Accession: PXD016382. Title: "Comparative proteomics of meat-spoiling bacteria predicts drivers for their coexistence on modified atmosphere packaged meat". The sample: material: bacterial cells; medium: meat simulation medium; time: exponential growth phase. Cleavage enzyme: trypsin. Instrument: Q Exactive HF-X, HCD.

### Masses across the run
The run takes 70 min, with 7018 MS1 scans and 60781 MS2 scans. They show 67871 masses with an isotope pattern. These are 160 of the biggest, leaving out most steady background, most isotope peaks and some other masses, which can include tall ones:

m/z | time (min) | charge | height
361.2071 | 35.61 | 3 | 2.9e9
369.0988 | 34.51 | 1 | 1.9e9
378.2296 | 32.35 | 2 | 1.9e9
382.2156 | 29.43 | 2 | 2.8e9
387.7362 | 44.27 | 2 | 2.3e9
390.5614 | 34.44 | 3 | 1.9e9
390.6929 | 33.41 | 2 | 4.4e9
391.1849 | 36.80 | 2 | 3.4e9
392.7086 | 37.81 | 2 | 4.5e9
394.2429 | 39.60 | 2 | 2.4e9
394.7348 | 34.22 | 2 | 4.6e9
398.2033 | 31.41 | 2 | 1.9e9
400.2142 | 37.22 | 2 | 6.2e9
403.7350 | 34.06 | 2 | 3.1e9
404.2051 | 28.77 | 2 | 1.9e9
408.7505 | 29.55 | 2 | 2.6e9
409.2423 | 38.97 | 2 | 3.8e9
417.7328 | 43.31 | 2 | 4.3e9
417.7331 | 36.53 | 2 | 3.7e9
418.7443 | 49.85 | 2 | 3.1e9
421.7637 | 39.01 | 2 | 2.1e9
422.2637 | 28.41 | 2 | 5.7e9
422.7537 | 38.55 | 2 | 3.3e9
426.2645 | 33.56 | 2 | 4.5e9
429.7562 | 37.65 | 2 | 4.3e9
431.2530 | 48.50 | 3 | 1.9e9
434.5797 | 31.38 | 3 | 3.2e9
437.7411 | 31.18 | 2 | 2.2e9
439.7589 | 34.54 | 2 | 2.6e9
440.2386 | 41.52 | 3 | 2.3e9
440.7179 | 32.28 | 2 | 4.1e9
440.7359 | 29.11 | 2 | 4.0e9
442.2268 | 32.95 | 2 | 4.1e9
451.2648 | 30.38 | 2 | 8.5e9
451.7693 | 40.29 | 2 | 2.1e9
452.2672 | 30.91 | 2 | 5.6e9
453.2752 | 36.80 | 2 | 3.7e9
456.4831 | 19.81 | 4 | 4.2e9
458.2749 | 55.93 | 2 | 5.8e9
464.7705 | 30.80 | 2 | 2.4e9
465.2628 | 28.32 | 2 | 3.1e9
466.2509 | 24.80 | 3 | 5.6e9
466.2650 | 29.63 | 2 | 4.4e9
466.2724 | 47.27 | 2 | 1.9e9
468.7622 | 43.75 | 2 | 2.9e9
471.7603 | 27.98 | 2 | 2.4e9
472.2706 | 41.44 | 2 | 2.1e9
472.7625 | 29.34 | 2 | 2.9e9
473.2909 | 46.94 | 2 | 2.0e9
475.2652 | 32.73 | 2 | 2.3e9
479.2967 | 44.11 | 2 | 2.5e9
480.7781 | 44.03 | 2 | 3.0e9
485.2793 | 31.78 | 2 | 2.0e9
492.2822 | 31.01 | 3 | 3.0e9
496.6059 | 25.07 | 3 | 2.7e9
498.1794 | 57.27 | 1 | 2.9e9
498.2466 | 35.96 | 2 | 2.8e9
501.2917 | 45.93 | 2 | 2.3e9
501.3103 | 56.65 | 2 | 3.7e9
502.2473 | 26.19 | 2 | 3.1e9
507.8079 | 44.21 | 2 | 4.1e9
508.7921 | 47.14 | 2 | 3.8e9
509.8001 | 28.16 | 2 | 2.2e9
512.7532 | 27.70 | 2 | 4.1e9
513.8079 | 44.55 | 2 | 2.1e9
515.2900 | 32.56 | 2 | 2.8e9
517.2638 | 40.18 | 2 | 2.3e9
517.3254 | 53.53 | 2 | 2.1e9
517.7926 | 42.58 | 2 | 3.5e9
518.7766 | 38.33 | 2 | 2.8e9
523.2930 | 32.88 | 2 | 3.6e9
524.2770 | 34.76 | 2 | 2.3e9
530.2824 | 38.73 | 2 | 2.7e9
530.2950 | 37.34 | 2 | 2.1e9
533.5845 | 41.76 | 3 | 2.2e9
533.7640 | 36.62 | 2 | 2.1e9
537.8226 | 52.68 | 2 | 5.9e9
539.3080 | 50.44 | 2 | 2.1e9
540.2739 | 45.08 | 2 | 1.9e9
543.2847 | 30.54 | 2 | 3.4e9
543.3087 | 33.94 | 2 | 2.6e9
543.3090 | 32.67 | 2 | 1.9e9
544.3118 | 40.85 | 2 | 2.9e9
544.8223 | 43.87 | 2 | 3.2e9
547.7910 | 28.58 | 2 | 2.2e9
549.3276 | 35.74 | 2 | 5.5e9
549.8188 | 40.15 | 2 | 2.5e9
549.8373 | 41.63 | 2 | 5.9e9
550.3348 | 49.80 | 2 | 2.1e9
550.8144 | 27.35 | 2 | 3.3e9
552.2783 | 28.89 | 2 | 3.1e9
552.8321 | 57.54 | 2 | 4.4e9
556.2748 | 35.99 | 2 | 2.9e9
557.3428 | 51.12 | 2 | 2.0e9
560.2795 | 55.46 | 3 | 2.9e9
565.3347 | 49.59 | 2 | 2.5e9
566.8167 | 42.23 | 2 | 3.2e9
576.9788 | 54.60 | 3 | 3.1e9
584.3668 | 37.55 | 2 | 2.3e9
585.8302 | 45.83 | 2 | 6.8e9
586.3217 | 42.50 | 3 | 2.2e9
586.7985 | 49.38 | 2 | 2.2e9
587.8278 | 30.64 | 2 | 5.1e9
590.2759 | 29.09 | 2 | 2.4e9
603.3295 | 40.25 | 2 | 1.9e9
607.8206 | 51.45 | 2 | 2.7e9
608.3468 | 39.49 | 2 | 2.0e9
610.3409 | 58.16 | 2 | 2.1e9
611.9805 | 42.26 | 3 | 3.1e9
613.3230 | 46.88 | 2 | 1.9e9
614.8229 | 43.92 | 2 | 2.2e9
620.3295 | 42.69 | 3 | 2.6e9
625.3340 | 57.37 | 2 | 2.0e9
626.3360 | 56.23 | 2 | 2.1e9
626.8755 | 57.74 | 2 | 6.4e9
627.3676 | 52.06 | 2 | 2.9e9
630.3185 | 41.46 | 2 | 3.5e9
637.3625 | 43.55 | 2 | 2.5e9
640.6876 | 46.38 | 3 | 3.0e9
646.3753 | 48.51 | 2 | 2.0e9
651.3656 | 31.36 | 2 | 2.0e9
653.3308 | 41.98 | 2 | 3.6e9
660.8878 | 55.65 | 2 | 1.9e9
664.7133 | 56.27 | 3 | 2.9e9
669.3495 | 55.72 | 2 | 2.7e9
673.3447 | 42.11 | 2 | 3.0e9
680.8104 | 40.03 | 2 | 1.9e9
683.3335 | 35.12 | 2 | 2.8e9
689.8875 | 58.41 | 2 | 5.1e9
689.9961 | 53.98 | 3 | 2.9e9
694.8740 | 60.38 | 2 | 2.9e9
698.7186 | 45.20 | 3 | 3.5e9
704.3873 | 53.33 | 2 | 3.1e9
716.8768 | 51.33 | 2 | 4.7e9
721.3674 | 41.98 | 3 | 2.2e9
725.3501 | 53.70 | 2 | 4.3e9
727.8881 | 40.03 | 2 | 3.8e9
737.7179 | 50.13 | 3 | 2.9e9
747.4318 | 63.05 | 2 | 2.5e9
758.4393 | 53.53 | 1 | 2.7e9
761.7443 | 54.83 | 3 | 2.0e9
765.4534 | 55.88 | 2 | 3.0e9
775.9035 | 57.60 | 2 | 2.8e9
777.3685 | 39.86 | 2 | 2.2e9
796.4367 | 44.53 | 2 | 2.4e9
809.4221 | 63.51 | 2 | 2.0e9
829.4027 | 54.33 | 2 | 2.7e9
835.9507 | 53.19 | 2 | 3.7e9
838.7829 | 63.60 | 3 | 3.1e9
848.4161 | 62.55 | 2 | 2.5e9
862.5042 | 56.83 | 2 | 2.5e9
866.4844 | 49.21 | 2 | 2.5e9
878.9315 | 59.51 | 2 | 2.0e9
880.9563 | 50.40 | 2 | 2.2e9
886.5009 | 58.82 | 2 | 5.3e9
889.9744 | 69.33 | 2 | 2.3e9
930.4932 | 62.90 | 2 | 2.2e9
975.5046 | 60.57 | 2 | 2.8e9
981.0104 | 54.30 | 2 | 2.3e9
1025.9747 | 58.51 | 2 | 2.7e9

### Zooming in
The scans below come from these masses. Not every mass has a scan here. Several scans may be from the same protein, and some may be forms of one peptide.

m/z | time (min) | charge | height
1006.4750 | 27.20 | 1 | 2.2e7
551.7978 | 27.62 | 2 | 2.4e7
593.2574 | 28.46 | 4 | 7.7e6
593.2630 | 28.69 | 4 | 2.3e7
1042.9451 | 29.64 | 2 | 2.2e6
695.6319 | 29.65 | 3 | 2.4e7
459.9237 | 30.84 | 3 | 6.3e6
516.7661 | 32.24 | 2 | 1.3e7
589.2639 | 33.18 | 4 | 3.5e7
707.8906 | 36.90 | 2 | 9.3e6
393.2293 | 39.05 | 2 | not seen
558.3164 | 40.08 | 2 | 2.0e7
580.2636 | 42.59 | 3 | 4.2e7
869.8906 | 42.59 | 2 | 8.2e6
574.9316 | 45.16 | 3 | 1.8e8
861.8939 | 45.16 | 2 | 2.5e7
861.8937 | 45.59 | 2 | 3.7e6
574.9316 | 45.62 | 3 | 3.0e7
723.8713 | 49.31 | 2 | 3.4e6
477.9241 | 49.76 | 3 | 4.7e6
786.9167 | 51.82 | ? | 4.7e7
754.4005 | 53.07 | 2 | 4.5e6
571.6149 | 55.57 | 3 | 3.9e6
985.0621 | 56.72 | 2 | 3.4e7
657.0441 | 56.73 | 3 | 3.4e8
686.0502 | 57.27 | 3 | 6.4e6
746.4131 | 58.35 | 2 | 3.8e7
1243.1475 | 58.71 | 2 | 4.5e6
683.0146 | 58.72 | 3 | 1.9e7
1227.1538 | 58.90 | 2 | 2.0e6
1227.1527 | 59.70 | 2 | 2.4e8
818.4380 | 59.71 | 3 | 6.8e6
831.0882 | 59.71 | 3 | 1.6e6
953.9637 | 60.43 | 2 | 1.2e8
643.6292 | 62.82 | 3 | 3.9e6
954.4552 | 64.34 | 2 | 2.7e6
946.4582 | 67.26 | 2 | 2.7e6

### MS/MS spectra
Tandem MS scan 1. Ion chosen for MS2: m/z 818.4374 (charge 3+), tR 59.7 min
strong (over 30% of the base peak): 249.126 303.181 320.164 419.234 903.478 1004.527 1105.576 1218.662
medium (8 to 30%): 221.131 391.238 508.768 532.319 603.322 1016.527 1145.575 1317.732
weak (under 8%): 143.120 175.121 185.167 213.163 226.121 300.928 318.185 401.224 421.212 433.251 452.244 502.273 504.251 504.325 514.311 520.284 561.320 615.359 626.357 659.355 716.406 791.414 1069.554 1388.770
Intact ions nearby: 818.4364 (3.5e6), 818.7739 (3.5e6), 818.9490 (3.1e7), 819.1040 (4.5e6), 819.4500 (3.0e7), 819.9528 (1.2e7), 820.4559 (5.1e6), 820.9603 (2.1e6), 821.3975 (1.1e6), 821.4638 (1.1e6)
Fragment matches: 1016.527 (y8), 508.768 (y8^2), 1145.575 (y9), 791.414 (y6), 185.167 (a2), 626.357 (b7), 213.163 (b2), 175.121 (y1), 561.320 (y4)
Best match: VLDGAVAVLDGAAGVEPQTETVWR
Confidence: 90%
Runners-up: none in contention
Another precursor seems to contribute: TFAVITTPFGALDQR (2+, m/z 818.95): 249.126 (b2), 303.181 (y2), 320.164 (b3), 419.234 (b4), 532.319 (b5), 659.355 (y6), 903.478 (y8), 1004.527 (y9), 1105.576 (y10), 1218.662 (y11), 1317.732 (y12), 1388.770 (y13)

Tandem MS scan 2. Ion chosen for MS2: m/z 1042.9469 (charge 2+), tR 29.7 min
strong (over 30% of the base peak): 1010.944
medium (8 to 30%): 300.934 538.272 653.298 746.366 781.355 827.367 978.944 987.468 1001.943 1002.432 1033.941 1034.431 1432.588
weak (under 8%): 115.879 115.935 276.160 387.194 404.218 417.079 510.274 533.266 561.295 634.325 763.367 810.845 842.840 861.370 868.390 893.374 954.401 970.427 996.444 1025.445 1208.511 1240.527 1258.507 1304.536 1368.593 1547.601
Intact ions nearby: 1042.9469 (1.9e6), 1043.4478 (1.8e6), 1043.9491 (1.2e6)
Fragment matches: 1010.944 (precursor-CH4SO^2), 653.298 (b6), 1034.431 (precursor-NH3^2), 781.355 (b8), 538.272 (b5), 1033.941 (precursor-H2O^2), 827.367 (y6), 1432.588 (y12), 893.374 (y15^2), 1368.593 (y12-CH4SO), 842.840 (y14^2), 810.845 (y14-CH4SO^2), 861.370 (y15-CH4SO^2), 996.444 (b10), 1240.527 (b12-H2O), 1258.507 (b12), 404.218 (y3), 510.274 (a5), 1304.536 (y10), 533.266 (y4), 1547.601 (y13), 276.160 (y2), 763.367 (y6-CH4SO), 868.390 (b9), 387.194 (y3-NH3)
Best match: IGETHDGASQM[Oxidation]DFM[Oxidation]EQEK
Confidence: 99%
Runners-up: none in contention

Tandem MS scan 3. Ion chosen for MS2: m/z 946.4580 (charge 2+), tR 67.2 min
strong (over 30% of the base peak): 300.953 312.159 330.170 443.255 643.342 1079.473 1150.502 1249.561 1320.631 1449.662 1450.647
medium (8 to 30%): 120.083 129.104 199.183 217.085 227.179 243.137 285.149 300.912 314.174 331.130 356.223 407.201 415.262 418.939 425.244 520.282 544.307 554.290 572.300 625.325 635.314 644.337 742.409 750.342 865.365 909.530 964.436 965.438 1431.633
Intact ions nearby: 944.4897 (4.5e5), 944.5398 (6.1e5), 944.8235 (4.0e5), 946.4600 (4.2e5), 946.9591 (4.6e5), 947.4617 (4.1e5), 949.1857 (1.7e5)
Fragment matches: 330.170 (b3), 1150.502 (y10), 312.159 (b3-H2O), 1449.662 (y13), 643.342 (b6), 1079.473 (y9), 1249.561 (y11), 443.255 (b4), 1320.631 (y12), 407.201 (y3), 572.300 (b5), 750.342 (y6), 865.365 (y7), 217.085 (b2), 965.438 (y8 iso1), 520.282 (y4), 625.325 (b6-H2O), 964.436 (y8), 199.183 (LI-CO internal), 742.409 (b7), 227.179 (LI internal), 635.314 (y5), 1431.633 (y13-H2O), 314.174 (IEA internal), 554.290 (b5-H2O), 544.307 (a5), 243.137 (IE internal), 129.104 (y1-H2O), 415.262 (a4), 425.244 (b4-H2O), 356.223 (LIE internal)
Best match: N[Deamidated]TLIEAVADVDDDLMEK
Confidence: 99%
Runners-up: none in contention

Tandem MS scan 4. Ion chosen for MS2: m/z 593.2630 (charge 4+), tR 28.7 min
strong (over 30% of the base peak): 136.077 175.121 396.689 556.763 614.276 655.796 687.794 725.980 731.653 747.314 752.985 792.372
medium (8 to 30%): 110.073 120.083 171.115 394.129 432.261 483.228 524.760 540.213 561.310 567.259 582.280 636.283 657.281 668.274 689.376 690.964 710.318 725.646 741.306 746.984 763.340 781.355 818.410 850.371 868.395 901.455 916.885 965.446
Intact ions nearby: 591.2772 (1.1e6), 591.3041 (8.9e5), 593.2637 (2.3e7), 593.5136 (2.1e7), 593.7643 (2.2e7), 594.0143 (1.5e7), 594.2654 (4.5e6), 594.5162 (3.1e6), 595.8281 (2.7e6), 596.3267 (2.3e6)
Against scan 2, this peptide measures about 285.14 Da heavier. Shared peaks include that scan's b8 and b9. Shifted by that mass: scan 2's y2 to 561.310 (y4 here), y4 to 818.410 (y6 here).
Fragment matches: 752.985 (y19^3), 687.794 (y10^2), 556.763 (y8^2), 655.796 (y10-CH4SO^2), 614.276 (y9^2), 175.121 (y1), 818.410 (y6), 781.355 (b8), 171.115 (b2), 483.228 (y7^2), 901.455 (y7-CH4SO), 432.261 (y3), 710.318 (b7), 657.281 (y16^3), 690.964 (y17^3), 868.395 (b9), 965.446 (y7), 916.885 (y15^2), 110.073 (immonium H), 524.760 (y8-CH4SO^2), 561.310 (y4), 582.280 (y9-CH4SO^2), 120.083 (immonium F), 763.340 (b8-H2O)
Best match: IGETHDGASQM[Oxidation]DFM[Oxidation]EQEKER
Confidence: 99%
Runners-up: none in contention

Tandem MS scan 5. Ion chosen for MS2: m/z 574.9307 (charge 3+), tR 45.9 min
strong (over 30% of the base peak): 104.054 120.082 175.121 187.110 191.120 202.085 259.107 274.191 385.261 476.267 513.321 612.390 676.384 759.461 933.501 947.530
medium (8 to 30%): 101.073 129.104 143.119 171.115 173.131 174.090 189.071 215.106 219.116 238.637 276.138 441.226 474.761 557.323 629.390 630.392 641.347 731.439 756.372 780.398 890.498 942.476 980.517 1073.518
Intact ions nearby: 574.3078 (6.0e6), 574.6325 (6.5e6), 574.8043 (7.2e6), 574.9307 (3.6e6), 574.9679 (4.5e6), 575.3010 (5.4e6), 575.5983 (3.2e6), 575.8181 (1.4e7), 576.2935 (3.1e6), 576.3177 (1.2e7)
Fragment matches: 175.121 (y1), 120.082 (immonium F), 104.054 (immonium M), 942.476 (y8), 756.372 (y6), 189.071 (b2), 101.073 (immonium Q), 1073.518 (y9), 641.347 (y5), 441.226 (y3)
Best match: MGADFQMSVDSIHER
Confidence: 99%
Runners-up: none in contention
Another precursor seems to contribute: NSGMFVQPLR (2+, m/z 574.81): 202.085 (b2), 259.107 (b3), 385.261 (y3), 513.321 (y4), 612.390 (y5), 759.461 (y6), 890.498 (y7), 947.530 (y8)

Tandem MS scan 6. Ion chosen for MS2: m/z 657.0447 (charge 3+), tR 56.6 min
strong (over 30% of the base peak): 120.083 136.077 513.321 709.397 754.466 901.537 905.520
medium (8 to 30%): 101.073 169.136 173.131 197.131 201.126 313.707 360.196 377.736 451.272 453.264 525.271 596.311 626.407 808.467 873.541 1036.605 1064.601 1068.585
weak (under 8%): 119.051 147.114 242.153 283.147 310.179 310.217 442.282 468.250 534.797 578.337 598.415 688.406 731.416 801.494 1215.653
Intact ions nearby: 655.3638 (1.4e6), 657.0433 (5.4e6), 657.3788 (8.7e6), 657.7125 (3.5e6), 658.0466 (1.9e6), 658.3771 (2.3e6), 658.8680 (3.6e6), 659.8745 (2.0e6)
Fragment matches: 905.520 (y9), 136.077 (immonium Y), 120.083 (immonium F), 754.466 (b7), 901.537 (b8), 513.321 (b5), 709.397 (y7), 626.407 (b6), 596.311 (y6), 453.264 (y9^2), 1064.601 (b9), 169.136 (PV-CO internal), 873.541 (a8), 313.707 (b6^2), 525.271 (y5), 197.131 (PV internal), 101.073 (immonium Q), 808.467 (y8), 1068.585 (y10), 377.736 (b7^2), 1036.605 (a9), 451.272 (b8^2), 360.196 (YPV internal), 1215.653 (y11), 242.153 (LQ internal), 310.217 (PVL internal), 310.179 (y2), 147.114 (y1), 534.797 (y10^2), 468.250 (y4), 598.415 (a6), 442.282 (b4)
Best match: RATLALQFYPVLAGSAYK
Confidence: 99%
Runners-up: none in contention

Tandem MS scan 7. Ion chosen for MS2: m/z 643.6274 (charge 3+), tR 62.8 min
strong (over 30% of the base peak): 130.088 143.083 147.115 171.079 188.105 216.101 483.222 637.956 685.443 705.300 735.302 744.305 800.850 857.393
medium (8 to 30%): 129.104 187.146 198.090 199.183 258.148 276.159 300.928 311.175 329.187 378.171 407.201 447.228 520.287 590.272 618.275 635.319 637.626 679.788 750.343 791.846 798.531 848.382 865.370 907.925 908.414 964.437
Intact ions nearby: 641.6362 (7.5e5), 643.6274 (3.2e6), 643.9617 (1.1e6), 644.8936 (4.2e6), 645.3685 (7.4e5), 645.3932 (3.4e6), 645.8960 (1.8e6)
Relative to scan 3, the neutral mass is about 36.96 Da heavier. The peaks in common include scan 3's y3, y4, y5, y6, y7 and y8.
Fragment matches: 800.850 (y14^2), 857.393 (y15^2), 216.101 (b2), 188.105 (a2), 637.956 (precursor-NH3^3), 147.115 (y1), 735.302 (y13-H2O^2), 744.305 (y13^2), 130.088 (y1-NH3), 129.104 (y1-H2O), 520.287 (y4), 791.846 (y14-H2O^2), 635.319 (y5), 848.382 (y15-H2O^2), 311.175 (b3-H2O), 637.626 (precursor-H2O^3), 276.159 (y2), 964.437 (y8), 865.370 (y7), 258.148 (y2-H2O), 329.187 (b3), 407.201 (y3), 750.343 (y6), 198.090 (b2-H2O), 907.925 (y16^2), 679.788 (y12^2)
Best match: NTLIEAVADVDDDLMEK and a calcium ion in place of two protons (+37.947 Da), position not fixed by the fragments
Confidence: 90%
Runners-up: none in contention

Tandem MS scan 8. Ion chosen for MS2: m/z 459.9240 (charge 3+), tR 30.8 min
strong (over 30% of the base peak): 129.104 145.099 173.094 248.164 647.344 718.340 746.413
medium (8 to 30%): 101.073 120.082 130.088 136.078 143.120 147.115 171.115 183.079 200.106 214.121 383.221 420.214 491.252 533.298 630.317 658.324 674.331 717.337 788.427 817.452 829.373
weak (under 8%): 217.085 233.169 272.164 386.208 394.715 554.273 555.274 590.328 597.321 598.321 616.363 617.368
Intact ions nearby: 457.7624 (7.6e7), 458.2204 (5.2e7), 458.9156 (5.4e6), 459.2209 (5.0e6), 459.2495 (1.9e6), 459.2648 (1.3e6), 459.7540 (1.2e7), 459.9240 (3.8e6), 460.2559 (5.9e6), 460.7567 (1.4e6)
Fragment matches: 147.115 (y1), 120.082 (immonium F), 674.331 (y6-NH3), 130.088 (y1-NH3), 788.427 (b7), 491.252 (y4), 590.328 (b5), 394.715 (b7^2), 386.208 (y3-H2O)
Best match: FKNVTPTVSEQK
Confidence: 90%
Runners-up: none in contention

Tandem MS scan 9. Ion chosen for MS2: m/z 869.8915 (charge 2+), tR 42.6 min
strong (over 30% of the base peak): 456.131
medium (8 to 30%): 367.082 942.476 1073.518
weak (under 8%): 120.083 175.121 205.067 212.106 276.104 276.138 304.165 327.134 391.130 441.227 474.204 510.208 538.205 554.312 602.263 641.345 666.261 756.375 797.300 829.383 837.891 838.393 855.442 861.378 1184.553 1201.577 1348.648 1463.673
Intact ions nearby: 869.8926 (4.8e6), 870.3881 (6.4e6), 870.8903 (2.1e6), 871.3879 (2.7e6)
Relative to scan 5, this peptide measures about 16.00 Da heavier. Shared peaks include scan 5's y1, y3, y5, y6, y8 and y9. Shifted by that mass: scan 5's b2 to 205.067.
Fragment matches: 942.476 (y8), 1073.518 (y9), 391.130 (b4), 641.345 (y5), 441.227 (y3), 205.067 (b2), 756.375 (y6), 1201.577 (y10), 276.104 (b3), 855.442 (y7), 838.393 (precursor-CH4SO^2 iso1), 175.121 (y1), 1348.648 (y11), 304.165 (y2), 1463.673 (y12), 837.891 (precursor-CH4SO^2), 327.134 (b4-CH4SO), 1184.553 (y10-NH3), 666.261 (b6), 538.205 (b5), 474.204 (b5-CH4SO), 861.378 (precursor-NH3^2), 120.083 (immonium F), 510.208 (a5), 602.263 (b6-CH4SO), 212.106 (b3-CH4SO), 554.312 (y4), 276.138 (FQ internal), 797.300 (b7)
Best match: M[Oxidation]GADFQMSVDSIHER
Confidence: 99%
Runners-up: none in contention

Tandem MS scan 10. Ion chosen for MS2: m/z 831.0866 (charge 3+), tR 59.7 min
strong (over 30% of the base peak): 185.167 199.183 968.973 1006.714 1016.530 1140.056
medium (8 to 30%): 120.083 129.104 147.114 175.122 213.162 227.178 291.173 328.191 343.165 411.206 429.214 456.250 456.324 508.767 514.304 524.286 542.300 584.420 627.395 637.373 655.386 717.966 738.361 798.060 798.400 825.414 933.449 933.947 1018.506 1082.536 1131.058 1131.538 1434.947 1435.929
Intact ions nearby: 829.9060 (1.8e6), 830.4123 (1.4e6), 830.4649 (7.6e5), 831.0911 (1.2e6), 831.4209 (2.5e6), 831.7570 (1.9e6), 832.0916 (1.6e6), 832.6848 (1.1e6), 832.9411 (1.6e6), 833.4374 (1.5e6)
Fragment matches: 185.167 (a2), 1140.056 (y22^2), 968.973 (y18^2), 1016.530 (y8), 1018.506 (y19^2), 213.162 (b2), 798.400 (y23^3 iso1), 508.767 (y8^2), 343.165 (DGAV internal), 1131.538 (y22-NH3^2), 933.947 (y17^2 iso1), 175.122 (y1), 1131.058 (y22-H2O^2), 1082.536 (y21^2), 456.250 (b5), 825.414 (precursor-NH3^3), 798.060 (y23^3), 328.191 (b3), 933.449 (y17^2)
Best match: VLDGAVAVLDGAAGVEPQTETVWR with a calcium ion in place of two protons (+37.947 Da) (unlocalised)
Confidence: 40%
Runners-up: none in contention

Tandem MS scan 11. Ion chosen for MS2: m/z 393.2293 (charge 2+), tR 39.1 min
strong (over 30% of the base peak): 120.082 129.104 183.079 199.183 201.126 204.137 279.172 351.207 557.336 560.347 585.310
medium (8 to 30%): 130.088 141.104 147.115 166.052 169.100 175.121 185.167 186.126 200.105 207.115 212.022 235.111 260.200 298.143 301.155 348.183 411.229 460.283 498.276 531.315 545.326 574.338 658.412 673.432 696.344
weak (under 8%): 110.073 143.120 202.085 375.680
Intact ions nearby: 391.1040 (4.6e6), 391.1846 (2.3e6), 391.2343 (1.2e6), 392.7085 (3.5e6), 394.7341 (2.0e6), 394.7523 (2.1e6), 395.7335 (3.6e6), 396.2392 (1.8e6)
Fragment matches: 201.126 (a2), 557.336 (y5), 129.104 (y1-H2O), 279.172 (y5^2), 147.115 (y1), 298.143 (PAE internal), 260.200 (y2), 130.088 (y1-NH3), 460.283 (y4), 411.229 (IPAE internal)
Best match: DIPAELK
Confidence: 95%
Runners-up: none in contention

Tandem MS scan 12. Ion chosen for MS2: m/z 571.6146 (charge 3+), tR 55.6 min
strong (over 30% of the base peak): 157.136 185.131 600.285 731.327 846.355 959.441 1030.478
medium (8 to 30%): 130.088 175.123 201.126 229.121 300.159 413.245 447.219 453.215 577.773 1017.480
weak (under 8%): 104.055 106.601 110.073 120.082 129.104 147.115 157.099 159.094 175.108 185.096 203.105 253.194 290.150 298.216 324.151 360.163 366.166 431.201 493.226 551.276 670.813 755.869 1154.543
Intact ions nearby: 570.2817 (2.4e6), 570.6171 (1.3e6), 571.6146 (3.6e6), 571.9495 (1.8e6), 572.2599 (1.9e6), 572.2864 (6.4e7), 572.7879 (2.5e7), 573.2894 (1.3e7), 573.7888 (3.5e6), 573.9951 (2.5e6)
Fragment matches: 130.088 (y1-NH3), 1017.480 (y8), 577.773 (y9^2), 120.082 (immonium F), 159.094 (immonium W), 755.869 (y12^2), 110.073 (immonium H), 203.105 (b2), 185.096 (b2-H2O), 129.104 (y1-H2O), 670.813 (y10^2), 175.108 (a2), 147.115 (y1), 1154.543 (y9)
Best match: TTAVWHGFFDQFEK
Confidence: 90%
Runners-up: none in contention

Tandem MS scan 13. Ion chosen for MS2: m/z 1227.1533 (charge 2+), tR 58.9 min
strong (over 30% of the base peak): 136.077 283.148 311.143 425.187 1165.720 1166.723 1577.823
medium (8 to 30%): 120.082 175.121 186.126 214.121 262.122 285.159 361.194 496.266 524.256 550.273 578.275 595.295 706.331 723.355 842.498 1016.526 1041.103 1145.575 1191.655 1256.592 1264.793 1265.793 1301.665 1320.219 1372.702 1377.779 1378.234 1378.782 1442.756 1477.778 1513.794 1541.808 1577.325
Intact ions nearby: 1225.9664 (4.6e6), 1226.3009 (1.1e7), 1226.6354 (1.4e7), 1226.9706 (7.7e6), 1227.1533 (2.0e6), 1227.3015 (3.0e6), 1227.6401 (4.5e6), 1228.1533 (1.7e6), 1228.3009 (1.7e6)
Same neutral mass as scan 1, at another charge. Recurring here: that scan's y1, y8 and y9.
Fragment matches: 1016.526 (y8), 1191.655 (b14-H2O), 1301.665 (y11), 1145.575 (y9), 175.121 (y1), 1372.702 (y12)
Best match: VLDGAVAVLDGAAGVEPQTETVWR
Confidence: 90%
Runners-up: none in contention
Another precursor seems to contribute: YFNVAGAAEDGSIGEDHTPETHLVPIILQAGLGQR (3+, m/z 1225.97): 311.143 (b2), 425.187 (b3), 524.256 (b4), 595.295 (b5), 723.355 (b7), 842.498 (y8), 1165.720 (y11), 1264.793 (y12)

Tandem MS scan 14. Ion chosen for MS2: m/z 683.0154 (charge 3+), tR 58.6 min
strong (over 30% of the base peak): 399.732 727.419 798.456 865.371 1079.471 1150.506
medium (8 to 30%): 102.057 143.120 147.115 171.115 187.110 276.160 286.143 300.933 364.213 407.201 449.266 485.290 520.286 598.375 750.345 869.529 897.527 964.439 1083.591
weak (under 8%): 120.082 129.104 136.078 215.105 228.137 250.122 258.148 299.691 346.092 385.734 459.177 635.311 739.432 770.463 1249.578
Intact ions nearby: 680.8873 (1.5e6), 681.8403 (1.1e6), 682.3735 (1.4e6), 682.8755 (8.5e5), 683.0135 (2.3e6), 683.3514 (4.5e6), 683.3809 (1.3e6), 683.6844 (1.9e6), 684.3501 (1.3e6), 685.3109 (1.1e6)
Relative to scan 7, this peptide measures about 118.16 Da heavier. Shared peaks include scan 7's y1, y2, y3, y4, y5, y6, y7 and y8.
Fragment matches: 798.456 (b7), 727.419 (b6), 865.371 (y7), 1150.506 (y10), 1079.471 (y9), 399.732 (b7^2), 598.375 (b5), 897.527 (b8), 964.439 (y8), 1083.591 (b10), 364.213 (b6^2), 485.290 (b4), 407.201 (y3), 750.345 (y6), 520.286 (y4), 147.115 (y1), 869.529 (a8), 286.143 (VAD internal), 102.057 (immonium E), 171.115 (AV internal), 187.110 (DV-CO internal), 449.266 (b8^2), 276.160 (y2), 143.120 (AV-CO internal), 635.311 (y5), 258.148 (y2-H2O), 129.104 (y1-H2O), 770.463 (a7), 215.105 (DV internal), 299.691 (b5^2), 346.092 (DDD internal), 459.177 (DDDL internal), 1249.578 (y11)
Best match: RNTLIEAVADVDDDLMEK
Confidence: 99%
Runners-up: none in contention

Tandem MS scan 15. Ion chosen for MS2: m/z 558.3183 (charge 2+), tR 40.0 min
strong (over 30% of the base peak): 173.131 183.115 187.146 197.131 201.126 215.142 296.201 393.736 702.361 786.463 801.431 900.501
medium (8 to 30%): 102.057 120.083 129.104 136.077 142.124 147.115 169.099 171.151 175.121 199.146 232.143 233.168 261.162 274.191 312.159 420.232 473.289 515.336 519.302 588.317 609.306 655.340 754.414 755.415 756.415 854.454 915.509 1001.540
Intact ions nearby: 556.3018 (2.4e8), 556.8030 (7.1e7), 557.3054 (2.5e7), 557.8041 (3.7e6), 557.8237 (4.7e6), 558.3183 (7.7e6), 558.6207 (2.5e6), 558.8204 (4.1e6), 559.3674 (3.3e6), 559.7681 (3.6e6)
Fragment matches: 173.131 (a2), 786.463 (y8), 183.115 (b2-H2O), 201.126 (b2), 393.736 (y8^2), 519.302 (y5), 129.104 (y1-H2O), 147.115 (y1), 312.159 (b3-H2O), 915.509 (y9), 420.232 (y4), 102.057 (immonium E)
Best match: VTEPAVVMAAK
Confidence: 99%
Runners-up: none in contention

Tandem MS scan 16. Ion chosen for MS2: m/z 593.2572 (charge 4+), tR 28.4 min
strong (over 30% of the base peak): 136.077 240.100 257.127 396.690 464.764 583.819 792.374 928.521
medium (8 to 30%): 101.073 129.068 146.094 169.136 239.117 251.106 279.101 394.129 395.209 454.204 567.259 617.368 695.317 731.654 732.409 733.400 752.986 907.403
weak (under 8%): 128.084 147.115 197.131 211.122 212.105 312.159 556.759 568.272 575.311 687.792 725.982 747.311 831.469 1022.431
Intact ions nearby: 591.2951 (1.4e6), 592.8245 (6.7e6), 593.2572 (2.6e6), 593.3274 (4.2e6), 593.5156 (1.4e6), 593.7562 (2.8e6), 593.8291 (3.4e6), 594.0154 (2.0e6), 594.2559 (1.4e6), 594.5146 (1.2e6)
The same precursor as scan 4 and at about the same time. Recurring here: that scan's y8^2, y10^2 and y19^3.
Fragment matches: 752.986 (y19^3), 687.792 (y10^2), 556.759 (y8^2)
Best match: IGETHDGASQM[Oxidation]DFM[Oxidation]EQEKER
Confidence: 60%
Runners-up: none in contention

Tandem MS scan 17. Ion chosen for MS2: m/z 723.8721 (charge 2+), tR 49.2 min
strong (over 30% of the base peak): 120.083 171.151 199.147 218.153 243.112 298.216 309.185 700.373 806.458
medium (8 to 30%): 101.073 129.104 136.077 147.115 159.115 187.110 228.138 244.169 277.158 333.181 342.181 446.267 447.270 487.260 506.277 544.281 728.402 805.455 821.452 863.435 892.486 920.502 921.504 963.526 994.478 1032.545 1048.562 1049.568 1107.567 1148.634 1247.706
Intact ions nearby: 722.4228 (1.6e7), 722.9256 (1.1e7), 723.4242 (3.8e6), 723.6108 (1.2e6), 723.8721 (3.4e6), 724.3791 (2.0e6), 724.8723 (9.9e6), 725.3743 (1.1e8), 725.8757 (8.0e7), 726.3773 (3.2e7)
Fragment matches: 120.083 (immonium F), 147.115 (y1), 244.169 (y2), 728.402 (y6), 487.260 (y4)
Best match: TDFQNLLQENPK
Confidence: 90%
Runners-up: none in contention

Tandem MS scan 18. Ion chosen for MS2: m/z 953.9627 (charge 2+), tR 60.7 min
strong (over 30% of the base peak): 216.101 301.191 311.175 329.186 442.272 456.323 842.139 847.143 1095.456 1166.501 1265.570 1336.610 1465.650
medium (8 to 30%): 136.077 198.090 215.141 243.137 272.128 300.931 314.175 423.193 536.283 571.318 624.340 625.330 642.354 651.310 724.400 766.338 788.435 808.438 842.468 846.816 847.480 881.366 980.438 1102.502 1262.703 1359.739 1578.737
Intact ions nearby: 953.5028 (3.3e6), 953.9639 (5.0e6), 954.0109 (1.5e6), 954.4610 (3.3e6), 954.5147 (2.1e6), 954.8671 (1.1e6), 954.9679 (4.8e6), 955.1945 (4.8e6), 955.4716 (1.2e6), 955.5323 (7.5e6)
Fragment matches: 329.186 (b3), 1166.501 (y10), 216.101 (b2), 1095.456 (y9), 1265.570 (y11), 311.175 (b3-H2O), 1465.650 (y13), 1336.610 (y12), 301.191 (a3), 442.272 (b4), 642.354 (b6), 881.366 (y7), 1102.502 (y10-CH4SO), 423.193 (y3), 980.438 (y8), 625.330 (b6-NH3), 536.283 (y4), 198.090 (b2-H2O), 571.318 (b5), 724.400 (b7-NH3), 651.310 (y5), 624.340 (b6-H2O), 314.175 (IEA internal), 1578.737 (y14), 766.338 (y6), 215.141 (TL internal), 243.137 (IE internal)
Best match: NTLIEAVADVDDDLM[Oxidation]EK
Confidence: 99%
Runners-up: none in contention

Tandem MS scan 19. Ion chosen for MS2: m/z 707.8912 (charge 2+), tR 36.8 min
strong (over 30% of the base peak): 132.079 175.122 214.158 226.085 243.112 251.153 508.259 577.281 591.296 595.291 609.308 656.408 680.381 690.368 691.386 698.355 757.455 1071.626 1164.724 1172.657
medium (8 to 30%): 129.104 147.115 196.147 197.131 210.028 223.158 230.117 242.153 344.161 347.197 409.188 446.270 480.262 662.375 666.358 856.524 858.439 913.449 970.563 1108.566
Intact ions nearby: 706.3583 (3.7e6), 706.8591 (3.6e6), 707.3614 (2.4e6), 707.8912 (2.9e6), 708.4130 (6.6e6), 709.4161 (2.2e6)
Fragment matches: 243.112 (b2), 757.455 (y7), 1172.657 (y11), 656.408 (y6), 226.085 (b2-NH3), 1071.626 (y10), 970.563 (y9), 347.197 (y3), 147.115 (y1), 856.524 (y8), 344.161 (b3), 129.104 (y1-H2O), 446.270 (y4)
Best match: NQTTNVTPIVAEK
Confidence: 99%
Runners-up: none in contention

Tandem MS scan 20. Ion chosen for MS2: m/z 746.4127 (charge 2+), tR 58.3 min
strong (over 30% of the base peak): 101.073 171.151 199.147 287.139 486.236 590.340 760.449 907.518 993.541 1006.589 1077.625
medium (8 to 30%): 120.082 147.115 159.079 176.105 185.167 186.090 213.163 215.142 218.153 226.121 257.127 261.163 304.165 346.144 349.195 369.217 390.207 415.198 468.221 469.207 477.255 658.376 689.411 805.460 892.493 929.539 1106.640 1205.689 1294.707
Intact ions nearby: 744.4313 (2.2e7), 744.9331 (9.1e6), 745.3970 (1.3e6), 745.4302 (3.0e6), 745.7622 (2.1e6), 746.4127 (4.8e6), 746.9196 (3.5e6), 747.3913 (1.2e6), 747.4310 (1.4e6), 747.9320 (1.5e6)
Fragment matches: 907.518 (y8), 1006.589 (y9), 1077.625 (y10), 101.073 (immonium Q), 287.139 (b3), 760.449 (y7), 486.236 (b5), 590.340 (y5), 689.411 (y6), 120.082 (immonium F), 1205.689 (y11), 477.255 (y4), 159.079 (b2), 147.115 (y1), 415.198 (b4), 349.195 (y3), 185.167 (VL-CO internal), 257.127 (QQ internal), 469.207 (b5-NH3), 218.153 (y2), 186.090 (GQ internal), 468.221 (b5-H2O), 213.163 (VL internal)
Best match: TGQQAVFAVLQMAK
Confidence: 99%
Runners-up: none in contention
Another precursor seems to contribute: VVSTLTSGVEM[Oxidation]LLK (2+, m/z 746.93): 199.147 (b2), 805.460 (y7), 892.493 (y8), 993.541 (y9), 1294.707 (y12)

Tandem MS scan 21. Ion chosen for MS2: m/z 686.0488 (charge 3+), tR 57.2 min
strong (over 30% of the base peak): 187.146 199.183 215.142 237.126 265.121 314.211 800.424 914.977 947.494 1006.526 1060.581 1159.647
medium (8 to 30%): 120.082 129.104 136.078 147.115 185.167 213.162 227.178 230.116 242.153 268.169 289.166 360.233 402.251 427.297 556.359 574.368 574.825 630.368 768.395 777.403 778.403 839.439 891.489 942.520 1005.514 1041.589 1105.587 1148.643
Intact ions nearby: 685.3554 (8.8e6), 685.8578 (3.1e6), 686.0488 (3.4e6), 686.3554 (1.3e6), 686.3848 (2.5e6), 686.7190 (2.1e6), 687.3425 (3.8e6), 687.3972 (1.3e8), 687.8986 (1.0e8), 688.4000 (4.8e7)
Fragment matches: 1148.643 (y11), 136.078 (immonium Y), 268.169 (b3-H2O), 942.520 (y17^2), 120.082 (immonium F), 147.115 (y1), 574.825 (y11^2), 768.395 (y7), 129.104 (y1-H2O), 839.439 (y8)
Best match: ATLALQFYPVLAGSAYKDK
Confidence: 90%
Runners-up: none in contention
Another precursor seems to contribute: TYVDLM[Oxidation]DLLNR (2+, m/z 684.85): 265.121 (b2), 289.166 (y2), 402.251 (y3), 630.368 (y5), 777.403 (y6), 1005.514 (y8)

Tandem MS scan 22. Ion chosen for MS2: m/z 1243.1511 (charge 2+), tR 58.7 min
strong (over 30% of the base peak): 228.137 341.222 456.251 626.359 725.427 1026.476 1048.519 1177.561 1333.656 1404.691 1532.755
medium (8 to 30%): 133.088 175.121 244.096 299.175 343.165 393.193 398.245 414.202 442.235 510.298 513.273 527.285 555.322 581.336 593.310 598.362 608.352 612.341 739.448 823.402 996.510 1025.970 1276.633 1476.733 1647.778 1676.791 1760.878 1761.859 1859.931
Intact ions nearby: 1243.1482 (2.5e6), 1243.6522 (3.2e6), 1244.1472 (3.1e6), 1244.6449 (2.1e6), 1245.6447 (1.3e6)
Relative to scan 13, the neutral mass is about 32.00 Da heavier. The peaks in common include that scan's y1. Shifted by that mass: that scan's y8 to 1048.519, y9 to 1177.561, y11 to 1333.656, y12 to 1404.691.
Fragment matches: 1048.519 (y8), 1333.656 (y11), 626.359 (b7), 1177.561 (y9), 228.137 (GAV internal), 1404.691 (y12), 725.427 (b8), 341.222 (AVAV internal), 1532.755 (y14), 456.251 (b5), 343.165 (DGAV internal), 1760.878 (y16), 1647.778 (y15), 555.322 (b6), 593.310 (y4), 393.193 (y2), 1276.633 (y10), 244.096 (DGA internal), 299.175 (GAVA internal), 598.362 (a7), 175.121 (y1), 608.352 (b7-H2O), 823.402 (y6), 1859.931 (y17)
Best match: VLDGAVAVLDGAAGVEPQTETVW[Dioxidation]R
Confidence: 90%
Runners-up: none in contention

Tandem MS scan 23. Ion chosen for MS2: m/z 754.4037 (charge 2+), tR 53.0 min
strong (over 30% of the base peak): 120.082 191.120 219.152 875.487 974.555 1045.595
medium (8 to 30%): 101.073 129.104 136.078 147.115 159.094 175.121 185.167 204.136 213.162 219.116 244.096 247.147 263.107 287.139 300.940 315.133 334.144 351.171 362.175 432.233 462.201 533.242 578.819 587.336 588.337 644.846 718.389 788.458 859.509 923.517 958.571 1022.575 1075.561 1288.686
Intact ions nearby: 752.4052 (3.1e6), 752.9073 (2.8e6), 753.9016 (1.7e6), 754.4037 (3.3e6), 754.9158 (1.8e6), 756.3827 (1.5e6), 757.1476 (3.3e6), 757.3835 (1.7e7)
Compared with scan 20, the neutral mass is about 15.98 Da heavier. Shared peaks include that scan's b3 and y1. Moved by the same mass: that scan's y8 to 923.517, y9 to 1022.575.
Fragment matches: 120.082 (immonium F), 923.517 (y8), 147.115 (y1), 287.139 (b3), 859.509 (y8-CH4SO), 1022.575 (y9), 958.571 (y9-CH4SO)
Best match: TGQQAVFAVLQM[Oxidation]AK
Confidence: 90%
Runners-up: none in contention

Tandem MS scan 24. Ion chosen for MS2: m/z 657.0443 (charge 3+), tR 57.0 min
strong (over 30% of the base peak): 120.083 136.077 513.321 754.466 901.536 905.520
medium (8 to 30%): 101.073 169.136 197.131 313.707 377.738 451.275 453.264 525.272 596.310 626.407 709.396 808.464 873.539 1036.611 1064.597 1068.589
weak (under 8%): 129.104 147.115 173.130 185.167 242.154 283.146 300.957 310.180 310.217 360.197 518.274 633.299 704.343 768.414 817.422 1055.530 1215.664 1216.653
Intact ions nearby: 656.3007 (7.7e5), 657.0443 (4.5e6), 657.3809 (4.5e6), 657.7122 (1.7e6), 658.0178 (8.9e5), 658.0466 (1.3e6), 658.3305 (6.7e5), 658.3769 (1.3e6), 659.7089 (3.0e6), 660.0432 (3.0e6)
Same precursor as scan 6 and at about the same time. Shared peaks include scan 6's y5, y6, y7, y8, y9, y9^2, y10 and y11.
Fragment matches: 905.520 (y9), 120.083 (immonium F), 136.077 (immonium Y), 754.466 (b7), 901.536 (b8), 513.321 (b5), 709.396 (y7), 626.407 (b6), 453.264 (y9^2), 596.310 (y6), 1064.597 (b9), 169.136 (PV-CO internal), 873.539 (a8), 197.131 (PV internal), 525.272 (y5), 313.707 (b6^2), 377.738 (b7^2), 808.464 (y8), 1036.611 (a9), 101.073 (immonium Q), 1068.589 (y10), 451.275 (b8^2), 360.197 (YPV internal), 242.154 (LQ internal), 1215.664 (y11), 310.217 (PVL internal), 129.104 (y1-H2O), 147.115 (y1), 310.180 (y2)
Best match: RATLALQFYPVLAGSAYK
Confidence: 99%
Runners-up: none in contention

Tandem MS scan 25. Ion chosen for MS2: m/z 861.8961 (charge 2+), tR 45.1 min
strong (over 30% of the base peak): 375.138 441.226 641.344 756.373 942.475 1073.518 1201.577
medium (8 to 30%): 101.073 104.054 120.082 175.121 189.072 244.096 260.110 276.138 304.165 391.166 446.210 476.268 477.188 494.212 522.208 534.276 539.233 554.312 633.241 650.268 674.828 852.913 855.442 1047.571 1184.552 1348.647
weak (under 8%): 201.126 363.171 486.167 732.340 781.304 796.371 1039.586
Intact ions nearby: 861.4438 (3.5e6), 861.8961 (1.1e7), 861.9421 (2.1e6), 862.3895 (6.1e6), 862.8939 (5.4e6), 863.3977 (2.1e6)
Same neutral mass as scan 5, in a different charge state. Recurring here: that scan's b2, y1, y3, y5, y6, y8 and y9.
Fragment matches: 942.475 (y8), 1073.518 (y9), 756.373 (y6), 375.138 (b4), 1201.577 (y10), 641.344 (y5), 441.226 (y3), 855.442 (y7), 175.121 (y1), 189.072 (b2), 522.208 (b5), 391.166 (DFQ internal), 260.110 (b3), 650.268 (b6), 494.212 (a5), 276.138 (FQ internal), 120.082 (immonium F), 304.165 (y2), 1348.647 (y11), 244.096 (GAD internal), 1184.552 (y10-NH3), 104.054 (immonium M), 101.073 (immonium Q), 554.312 (y4), 674.828 (y11^2), 446.210 (QMSV internal), 633.241 (b6-NH3), 201.126 (SI internal), 732.340 (y12^2), 781.304 (b7), 796.371 (y14^2)
Best match: MGADFQMSVDSIHER
Confidence: 99%
Runners-up: none in contention

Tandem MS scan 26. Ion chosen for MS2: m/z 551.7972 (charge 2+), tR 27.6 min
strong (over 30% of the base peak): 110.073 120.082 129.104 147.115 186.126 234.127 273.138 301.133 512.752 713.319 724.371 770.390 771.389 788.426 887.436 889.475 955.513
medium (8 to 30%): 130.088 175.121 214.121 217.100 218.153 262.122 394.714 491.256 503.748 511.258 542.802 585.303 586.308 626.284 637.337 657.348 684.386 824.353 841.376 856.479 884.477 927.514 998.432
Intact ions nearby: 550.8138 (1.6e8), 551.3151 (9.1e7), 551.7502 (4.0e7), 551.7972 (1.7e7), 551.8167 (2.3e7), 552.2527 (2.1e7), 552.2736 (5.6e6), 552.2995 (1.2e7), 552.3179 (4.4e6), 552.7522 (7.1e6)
Fragment matches: 147.115 (y1), 186.126 (a2), 788.426 (y7), 129.104 (y1-H2O), 889.475 (y8), 214.121 (b2), 130.088 (y1-NH3), 491.256 (y4), 394.714 (y7^2)
Best match: NVTPTVSEQK
Confidence: 90%
Runners-up: none in contention

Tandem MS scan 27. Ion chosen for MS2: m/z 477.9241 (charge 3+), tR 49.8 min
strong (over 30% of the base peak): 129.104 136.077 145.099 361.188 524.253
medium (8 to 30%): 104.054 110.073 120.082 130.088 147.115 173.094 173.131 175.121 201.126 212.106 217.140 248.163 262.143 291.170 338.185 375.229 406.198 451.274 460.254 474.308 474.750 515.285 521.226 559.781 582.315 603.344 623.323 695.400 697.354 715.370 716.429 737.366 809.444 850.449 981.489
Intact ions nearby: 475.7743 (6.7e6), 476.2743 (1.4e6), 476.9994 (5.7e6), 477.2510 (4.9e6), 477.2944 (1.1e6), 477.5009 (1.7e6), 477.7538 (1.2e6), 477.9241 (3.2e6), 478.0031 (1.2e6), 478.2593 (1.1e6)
Fragment matches: 524.253 (y4), 361.188 (y3), 136.077 (immonium Y), 175.121 (y1), 809.444 (b7), 110.073 (immonium H), 623.323 (y5), 582.315 (b5), 104.054 (immonium M), 338.185 (SLH internal), 737.366 (y6), 695.400 (b6), 173.131 (a2), 201.126 (b2), 451.274 (b4), 850.449 (y7), 981.489 (y8), 559.781 (y9^2)
Best match: LSLHMLNVYGER
Confidence: 99%
Runners-up: none in contention
Another precursor seems to contribute: TAEKDGLLEVLDK (3+, m/z 477.60): 147.115 (y1), 173.094 (b2), 262.143 (y2), 375.229 (y3), 603.344 (y5), 715.370 (b7), 716.429 (y6)

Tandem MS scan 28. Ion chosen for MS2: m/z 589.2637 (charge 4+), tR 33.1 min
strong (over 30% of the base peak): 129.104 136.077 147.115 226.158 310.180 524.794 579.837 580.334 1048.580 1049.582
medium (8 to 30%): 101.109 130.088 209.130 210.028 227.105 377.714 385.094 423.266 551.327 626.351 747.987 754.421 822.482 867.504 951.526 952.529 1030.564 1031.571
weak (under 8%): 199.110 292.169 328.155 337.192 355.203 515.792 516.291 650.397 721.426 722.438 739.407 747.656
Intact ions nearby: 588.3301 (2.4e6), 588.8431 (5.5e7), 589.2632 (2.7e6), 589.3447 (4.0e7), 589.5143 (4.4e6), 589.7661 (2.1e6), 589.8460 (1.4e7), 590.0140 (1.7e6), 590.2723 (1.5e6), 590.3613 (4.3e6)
Fragment matches: 747.987 (y19^3 iso1), 747.656 (y19^3)
Best match: IGETHDGASQMDFM[Oxidation]EQEKER
Confidence: 45%
Runners-up: IGETHDGASQM[Oxidation]DFMEQEKER - 15%
Too few site-determining ions to place the modification firmly.

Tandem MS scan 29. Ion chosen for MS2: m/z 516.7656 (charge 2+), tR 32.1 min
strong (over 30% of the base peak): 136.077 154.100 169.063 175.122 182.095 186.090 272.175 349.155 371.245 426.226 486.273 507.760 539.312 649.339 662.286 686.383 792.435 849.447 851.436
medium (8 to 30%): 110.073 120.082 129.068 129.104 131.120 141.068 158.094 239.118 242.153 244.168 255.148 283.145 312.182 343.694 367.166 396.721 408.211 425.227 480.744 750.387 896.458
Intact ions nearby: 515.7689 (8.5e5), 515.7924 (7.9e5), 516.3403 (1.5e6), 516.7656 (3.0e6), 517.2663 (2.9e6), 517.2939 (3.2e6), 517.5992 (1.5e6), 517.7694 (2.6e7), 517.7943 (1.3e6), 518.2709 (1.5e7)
Fragment matches: no assignments
Best match: no reliable match

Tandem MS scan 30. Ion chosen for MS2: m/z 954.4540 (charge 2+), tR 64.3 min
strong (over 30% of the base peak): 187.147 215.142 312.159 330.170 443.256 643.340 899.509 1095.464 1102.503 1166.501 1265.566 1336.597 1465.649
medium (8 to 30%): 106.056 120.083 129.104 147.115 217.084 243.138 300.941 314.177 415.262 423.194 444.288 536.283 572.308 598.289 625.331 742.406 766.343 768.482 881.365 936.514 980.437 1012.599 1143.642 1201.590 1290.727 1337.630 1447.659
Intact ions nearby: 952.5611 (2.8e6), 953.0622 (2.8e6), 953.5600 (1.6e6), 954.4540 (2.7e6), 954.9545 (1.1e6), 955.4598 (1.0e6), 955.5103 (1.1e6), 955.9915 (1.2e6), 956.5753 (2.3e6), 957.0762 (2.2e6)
Compared with scan 18, this peptide measures about 0.98 Da heavier. Recurring here: that scan's y6, y7, y8, y9, y10, y11, y12 and y13. Shifted by that mass: scan 18's b2 to 217.084, b3 to 330.170, b4 to 443.256, b5 to 572.308, b6 to 643.340.
Fragment matches: 1166.501 (y10), 330.170 (b3), 312.159 (b3-H2O), 1095.464 (y9), 1265.566 (y11), 1465.649 (y13), 643.340 (b6), 187.147 (TL-CO internal), 1336.597 (y12), 215.142 (TL internal), 1102.503 (y10-CH4SO), 443.256 (b4), 881.365 (y7), 742.406 (b7), 980.437 (y8), 217.084 (b2), 129.104 (y1-H2O), 423.194 (y3), 625.331 (b6-H2O), 766.343 (y6), 415.262 (a4), 147.115 (y1), 572.308 (b5), 1447.659 (y13-H2O), 536.283 (y4), 243.138 (IE internal), 314.177 (IEA internal)
Best match: N[Deamidated]TLIEAVADVDDDLM[Oxidation]EK
Confidence: 99%
Runners-up: none in contention

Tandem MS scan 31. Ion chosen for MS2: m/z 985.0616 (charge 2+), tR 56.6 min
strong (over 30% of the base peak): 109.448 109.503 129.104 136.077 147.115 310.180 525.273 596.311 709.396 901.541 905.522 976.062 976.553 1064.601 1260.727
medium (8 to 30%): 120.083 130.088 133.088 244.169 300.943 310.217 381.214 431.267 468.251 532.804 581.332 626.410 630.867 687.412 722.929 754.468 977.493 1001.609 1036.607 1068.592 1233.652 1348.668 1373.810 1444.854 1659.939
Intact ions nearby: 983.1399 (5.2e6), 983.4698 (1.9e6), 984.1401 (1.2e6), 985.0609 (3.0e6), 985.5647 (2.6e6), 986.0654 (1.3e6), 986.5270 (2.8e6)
Same neutral mass as scan 24, in a different charge state and at about the same time. Recurring here: scan 24's b9, y1, y2, y5, y6, y7, y9 and y10.
Fragment matches: 1064.601 (b9), 310.180 (y2), 976.553 (precursor-NH3^2), 525.273 (y5), 905.522 (y9), 596.311 (y6), 136.077 (immonium Y), 147.115 (y1), 1260.727 (b11), 129.104 (y1-H2O), 976.062 (precursor-H2O^2), 901.541 (b8), 709.396 (y7), 1373.810 (b12), 381.214 (y3), 1444.854 (b13), 1659.939 (b16), 630.867 (b11^2), 687.412 (b12^2), 754.468 (b7), 130.088 (y1-NH3), 468.251 (y4), 581.332 (b10^2), 532.804 (b9^2), 626.410 (b6), 1036.607 (a9), 722.929 (b13^2), 310.217 (PVL internal), 1068.592 (y10), 120.083 (immonium F)
Best match: RATLALQFYPVLAGSAYK
Confidence: 99%
Runners-up: none in contention

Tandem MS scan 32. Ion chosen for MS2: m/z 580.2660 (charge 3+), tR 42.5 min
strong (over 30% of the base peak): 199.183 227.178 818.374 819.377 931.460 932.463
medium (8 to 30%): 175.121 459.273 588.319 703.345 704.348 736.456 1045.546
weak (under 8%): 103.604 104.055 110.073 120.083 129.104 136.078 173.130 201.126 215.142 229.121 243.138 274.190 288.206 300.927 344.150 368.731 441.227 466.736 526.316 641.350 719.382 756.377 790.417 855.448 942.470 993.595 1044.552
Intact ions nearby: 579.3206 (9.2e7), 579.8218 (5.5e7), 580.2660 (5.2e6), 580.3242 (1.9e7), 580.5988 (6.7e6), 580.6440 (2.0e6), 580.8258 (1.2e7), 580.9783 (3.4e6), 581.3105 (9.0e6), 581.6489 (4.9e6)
The same neutral mass as scan 9, at another charge and at about the same time. A modification may sit on another residue here, which would move the fragments between the two sites. Recurring here: that scan's y1, y3, y5, y6, y7 and y8.
Fragment matches: 175.121 (y1), 756.377 (y6), 942.470 (y8), 855.448 (y7), 441.227 (y3), 104.055 (immonium M), 641.350 (y5), 120.083 (immonium F), 110.073 (immonium H)
Best match: MGADFQM[Oxidation]SVDSIHER
Confidence: 60%
Runners-up: M[Oxidation]GADFQMSVDSIHER - 25%
Too few site-determining ions to place the modification firmly.
Another precursor seems to contribute: LLIDDEGQVR (2+, m/z 579.32): 227.178 (b2), 274.190 (y2), 459.273 (y4), 588.319 (y5), 703.345 (y6), 818.374 (y7), 931.460 (y8), 1044.552 (y9)

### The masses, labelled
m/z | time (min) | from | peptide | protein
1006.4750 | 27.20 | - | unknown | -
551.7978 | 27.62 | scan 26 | NVTPTVSEQK | dnaX
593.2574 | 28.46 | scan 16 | IGETHDGASQM[Oxidation]DFM[Oxidation]EQEKER (uncertain) | fusA, if the peptide is right
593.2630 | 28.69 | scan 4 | IGETHDGASQM[Oxidation]DFM[Oxidation]EQEKER | fusA
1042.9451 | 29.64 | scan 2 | IGETHDGASQM[Oxidation]DFM[Oxidation]EQEK | fusA
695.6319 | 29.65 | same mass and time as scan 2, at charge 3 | IGETHDGASQM[Oxidation]DFM[Oxidation]EQEK | fusA
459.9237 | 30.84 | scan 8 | FKNVTPTVSEQK | dnaX
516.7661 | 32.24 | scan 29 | unknown | -
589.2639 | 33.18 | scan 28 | IGETHDGASQMDFM[Oxidation]EQEKER (only a guess) | fusA, if the peptide is right
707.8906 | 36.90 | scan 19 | NQTTNVTPIVAEK | dnaX
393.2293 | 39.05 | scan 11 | DIPAELK | fusA
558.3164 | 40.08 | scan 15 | VTEPAVVMAAK | dnaX
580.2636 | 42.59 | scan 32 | MGADFQM[Oxidation]SVDSIHER (site uncertain) | fusA
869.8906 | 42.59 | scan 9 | M[Oxidation]GADFQMSVDSIHER | fusA
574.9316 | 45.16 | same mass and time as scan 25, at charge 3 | MGADFQMSVDSIHER | fusA
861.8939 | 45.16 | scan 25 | MGADFQMSVDSIHER | fusA
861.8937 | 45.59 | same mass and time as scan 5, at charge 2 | MGADFQMSVDSIHER | fusA
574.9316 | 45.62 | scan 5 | MGADFQMSVDSIHER | fusA
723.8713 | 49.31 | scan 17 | TDFQNLLQENPK | Crp/Fnr family transcriptional regulator (A0AB35FZP1)
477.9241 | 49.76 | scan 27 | LSLHMLNVYGER | Crp/Fnr family transcriptional regulator (A0AB35FZP1)
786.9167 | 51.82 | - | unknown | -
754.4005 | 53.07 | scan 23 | TGQQAVFAVLQM[Oxidation]AK | dnaX
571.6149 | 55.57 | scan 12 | TTAVWHGFFDQFEK | fusA
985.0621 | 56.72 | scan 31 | RATLALQFYPVLAGSAYK | fusA
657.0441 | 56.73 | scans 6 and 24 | RATLALQFYPVLAGSAYK | fusA
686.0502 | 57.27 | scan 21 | ATLALQFYPVLAGSAYKDK | fusA
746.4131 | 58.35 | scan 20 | TGQQAVFAVLQMAK | dnaX
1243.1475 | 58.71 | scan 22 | VLDGAVAVLDGAAGVEPQTETVW[Dioxidation]R | fusA
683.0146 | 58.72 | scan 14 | RNTLIEAVADVDDDLMEK | fusA
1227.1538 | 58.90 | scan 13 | VLDGAVAVLDGAAGVEPQTETVWR | fusA
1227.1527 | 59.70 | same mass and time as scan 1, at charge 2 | VLDGAVAVLDGAAGVEPQTETVWR | fusA
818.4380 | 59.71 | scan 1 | VLDGAVAVLDGAAGVEPQTETVWR | fusA
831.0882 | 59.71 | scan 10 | VLDGAVAVLDGAAGVEPQTETVWR plus a calcium ion in place of two protons (+37.947 Da), site not determined (only a guess) | fusA, if the peptide is right
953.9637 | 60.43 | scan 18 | NTLIEAVADVDDDLM[Oxidation]EK | fusA
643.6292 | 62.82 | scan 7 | NTLIEAVADVDDDLMEK + a calcium ion in place of two protons (+37.947 Da) (site open) | fusA
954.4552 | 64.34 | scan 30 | N[Deamidated]TLIEAVADVDDDLM[Oxidation]EK | fusA
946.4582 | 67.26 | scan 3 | N[Deamidated]TLIEAVADVDDDLMEK | fusA

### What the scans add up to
- Scans 1, 2, 3, 4, 5, 6, 7, 9, 11, 12, 13, 14, 18, 21, 22, 24, 25, 30, 31 and 32: 10 peptides of Elongation factor G (fusA, A0AB35FZQ1). These scans cover residues 41-60, 69-82, 108-131, 150-164, 208-214, 221-238 and 256-275 of its 703 residues. Scans 10, 16 and 28 may belong here too.
- Scans 8, 15, 19, 20, 23 and 26: 5 peptides of DNA-directed DNA polymerase (dnaX, A0AB35G0U9). These scans cover residues 378-402, 425-438 and 566-576 of its 588 residues.
- Scans 17 and 27: 2 peptides of Crp/Fnr family transcriptional regulator (KII88_06200, A0AB35FZP1). These scans cover residues 112-135 of its 214 residues.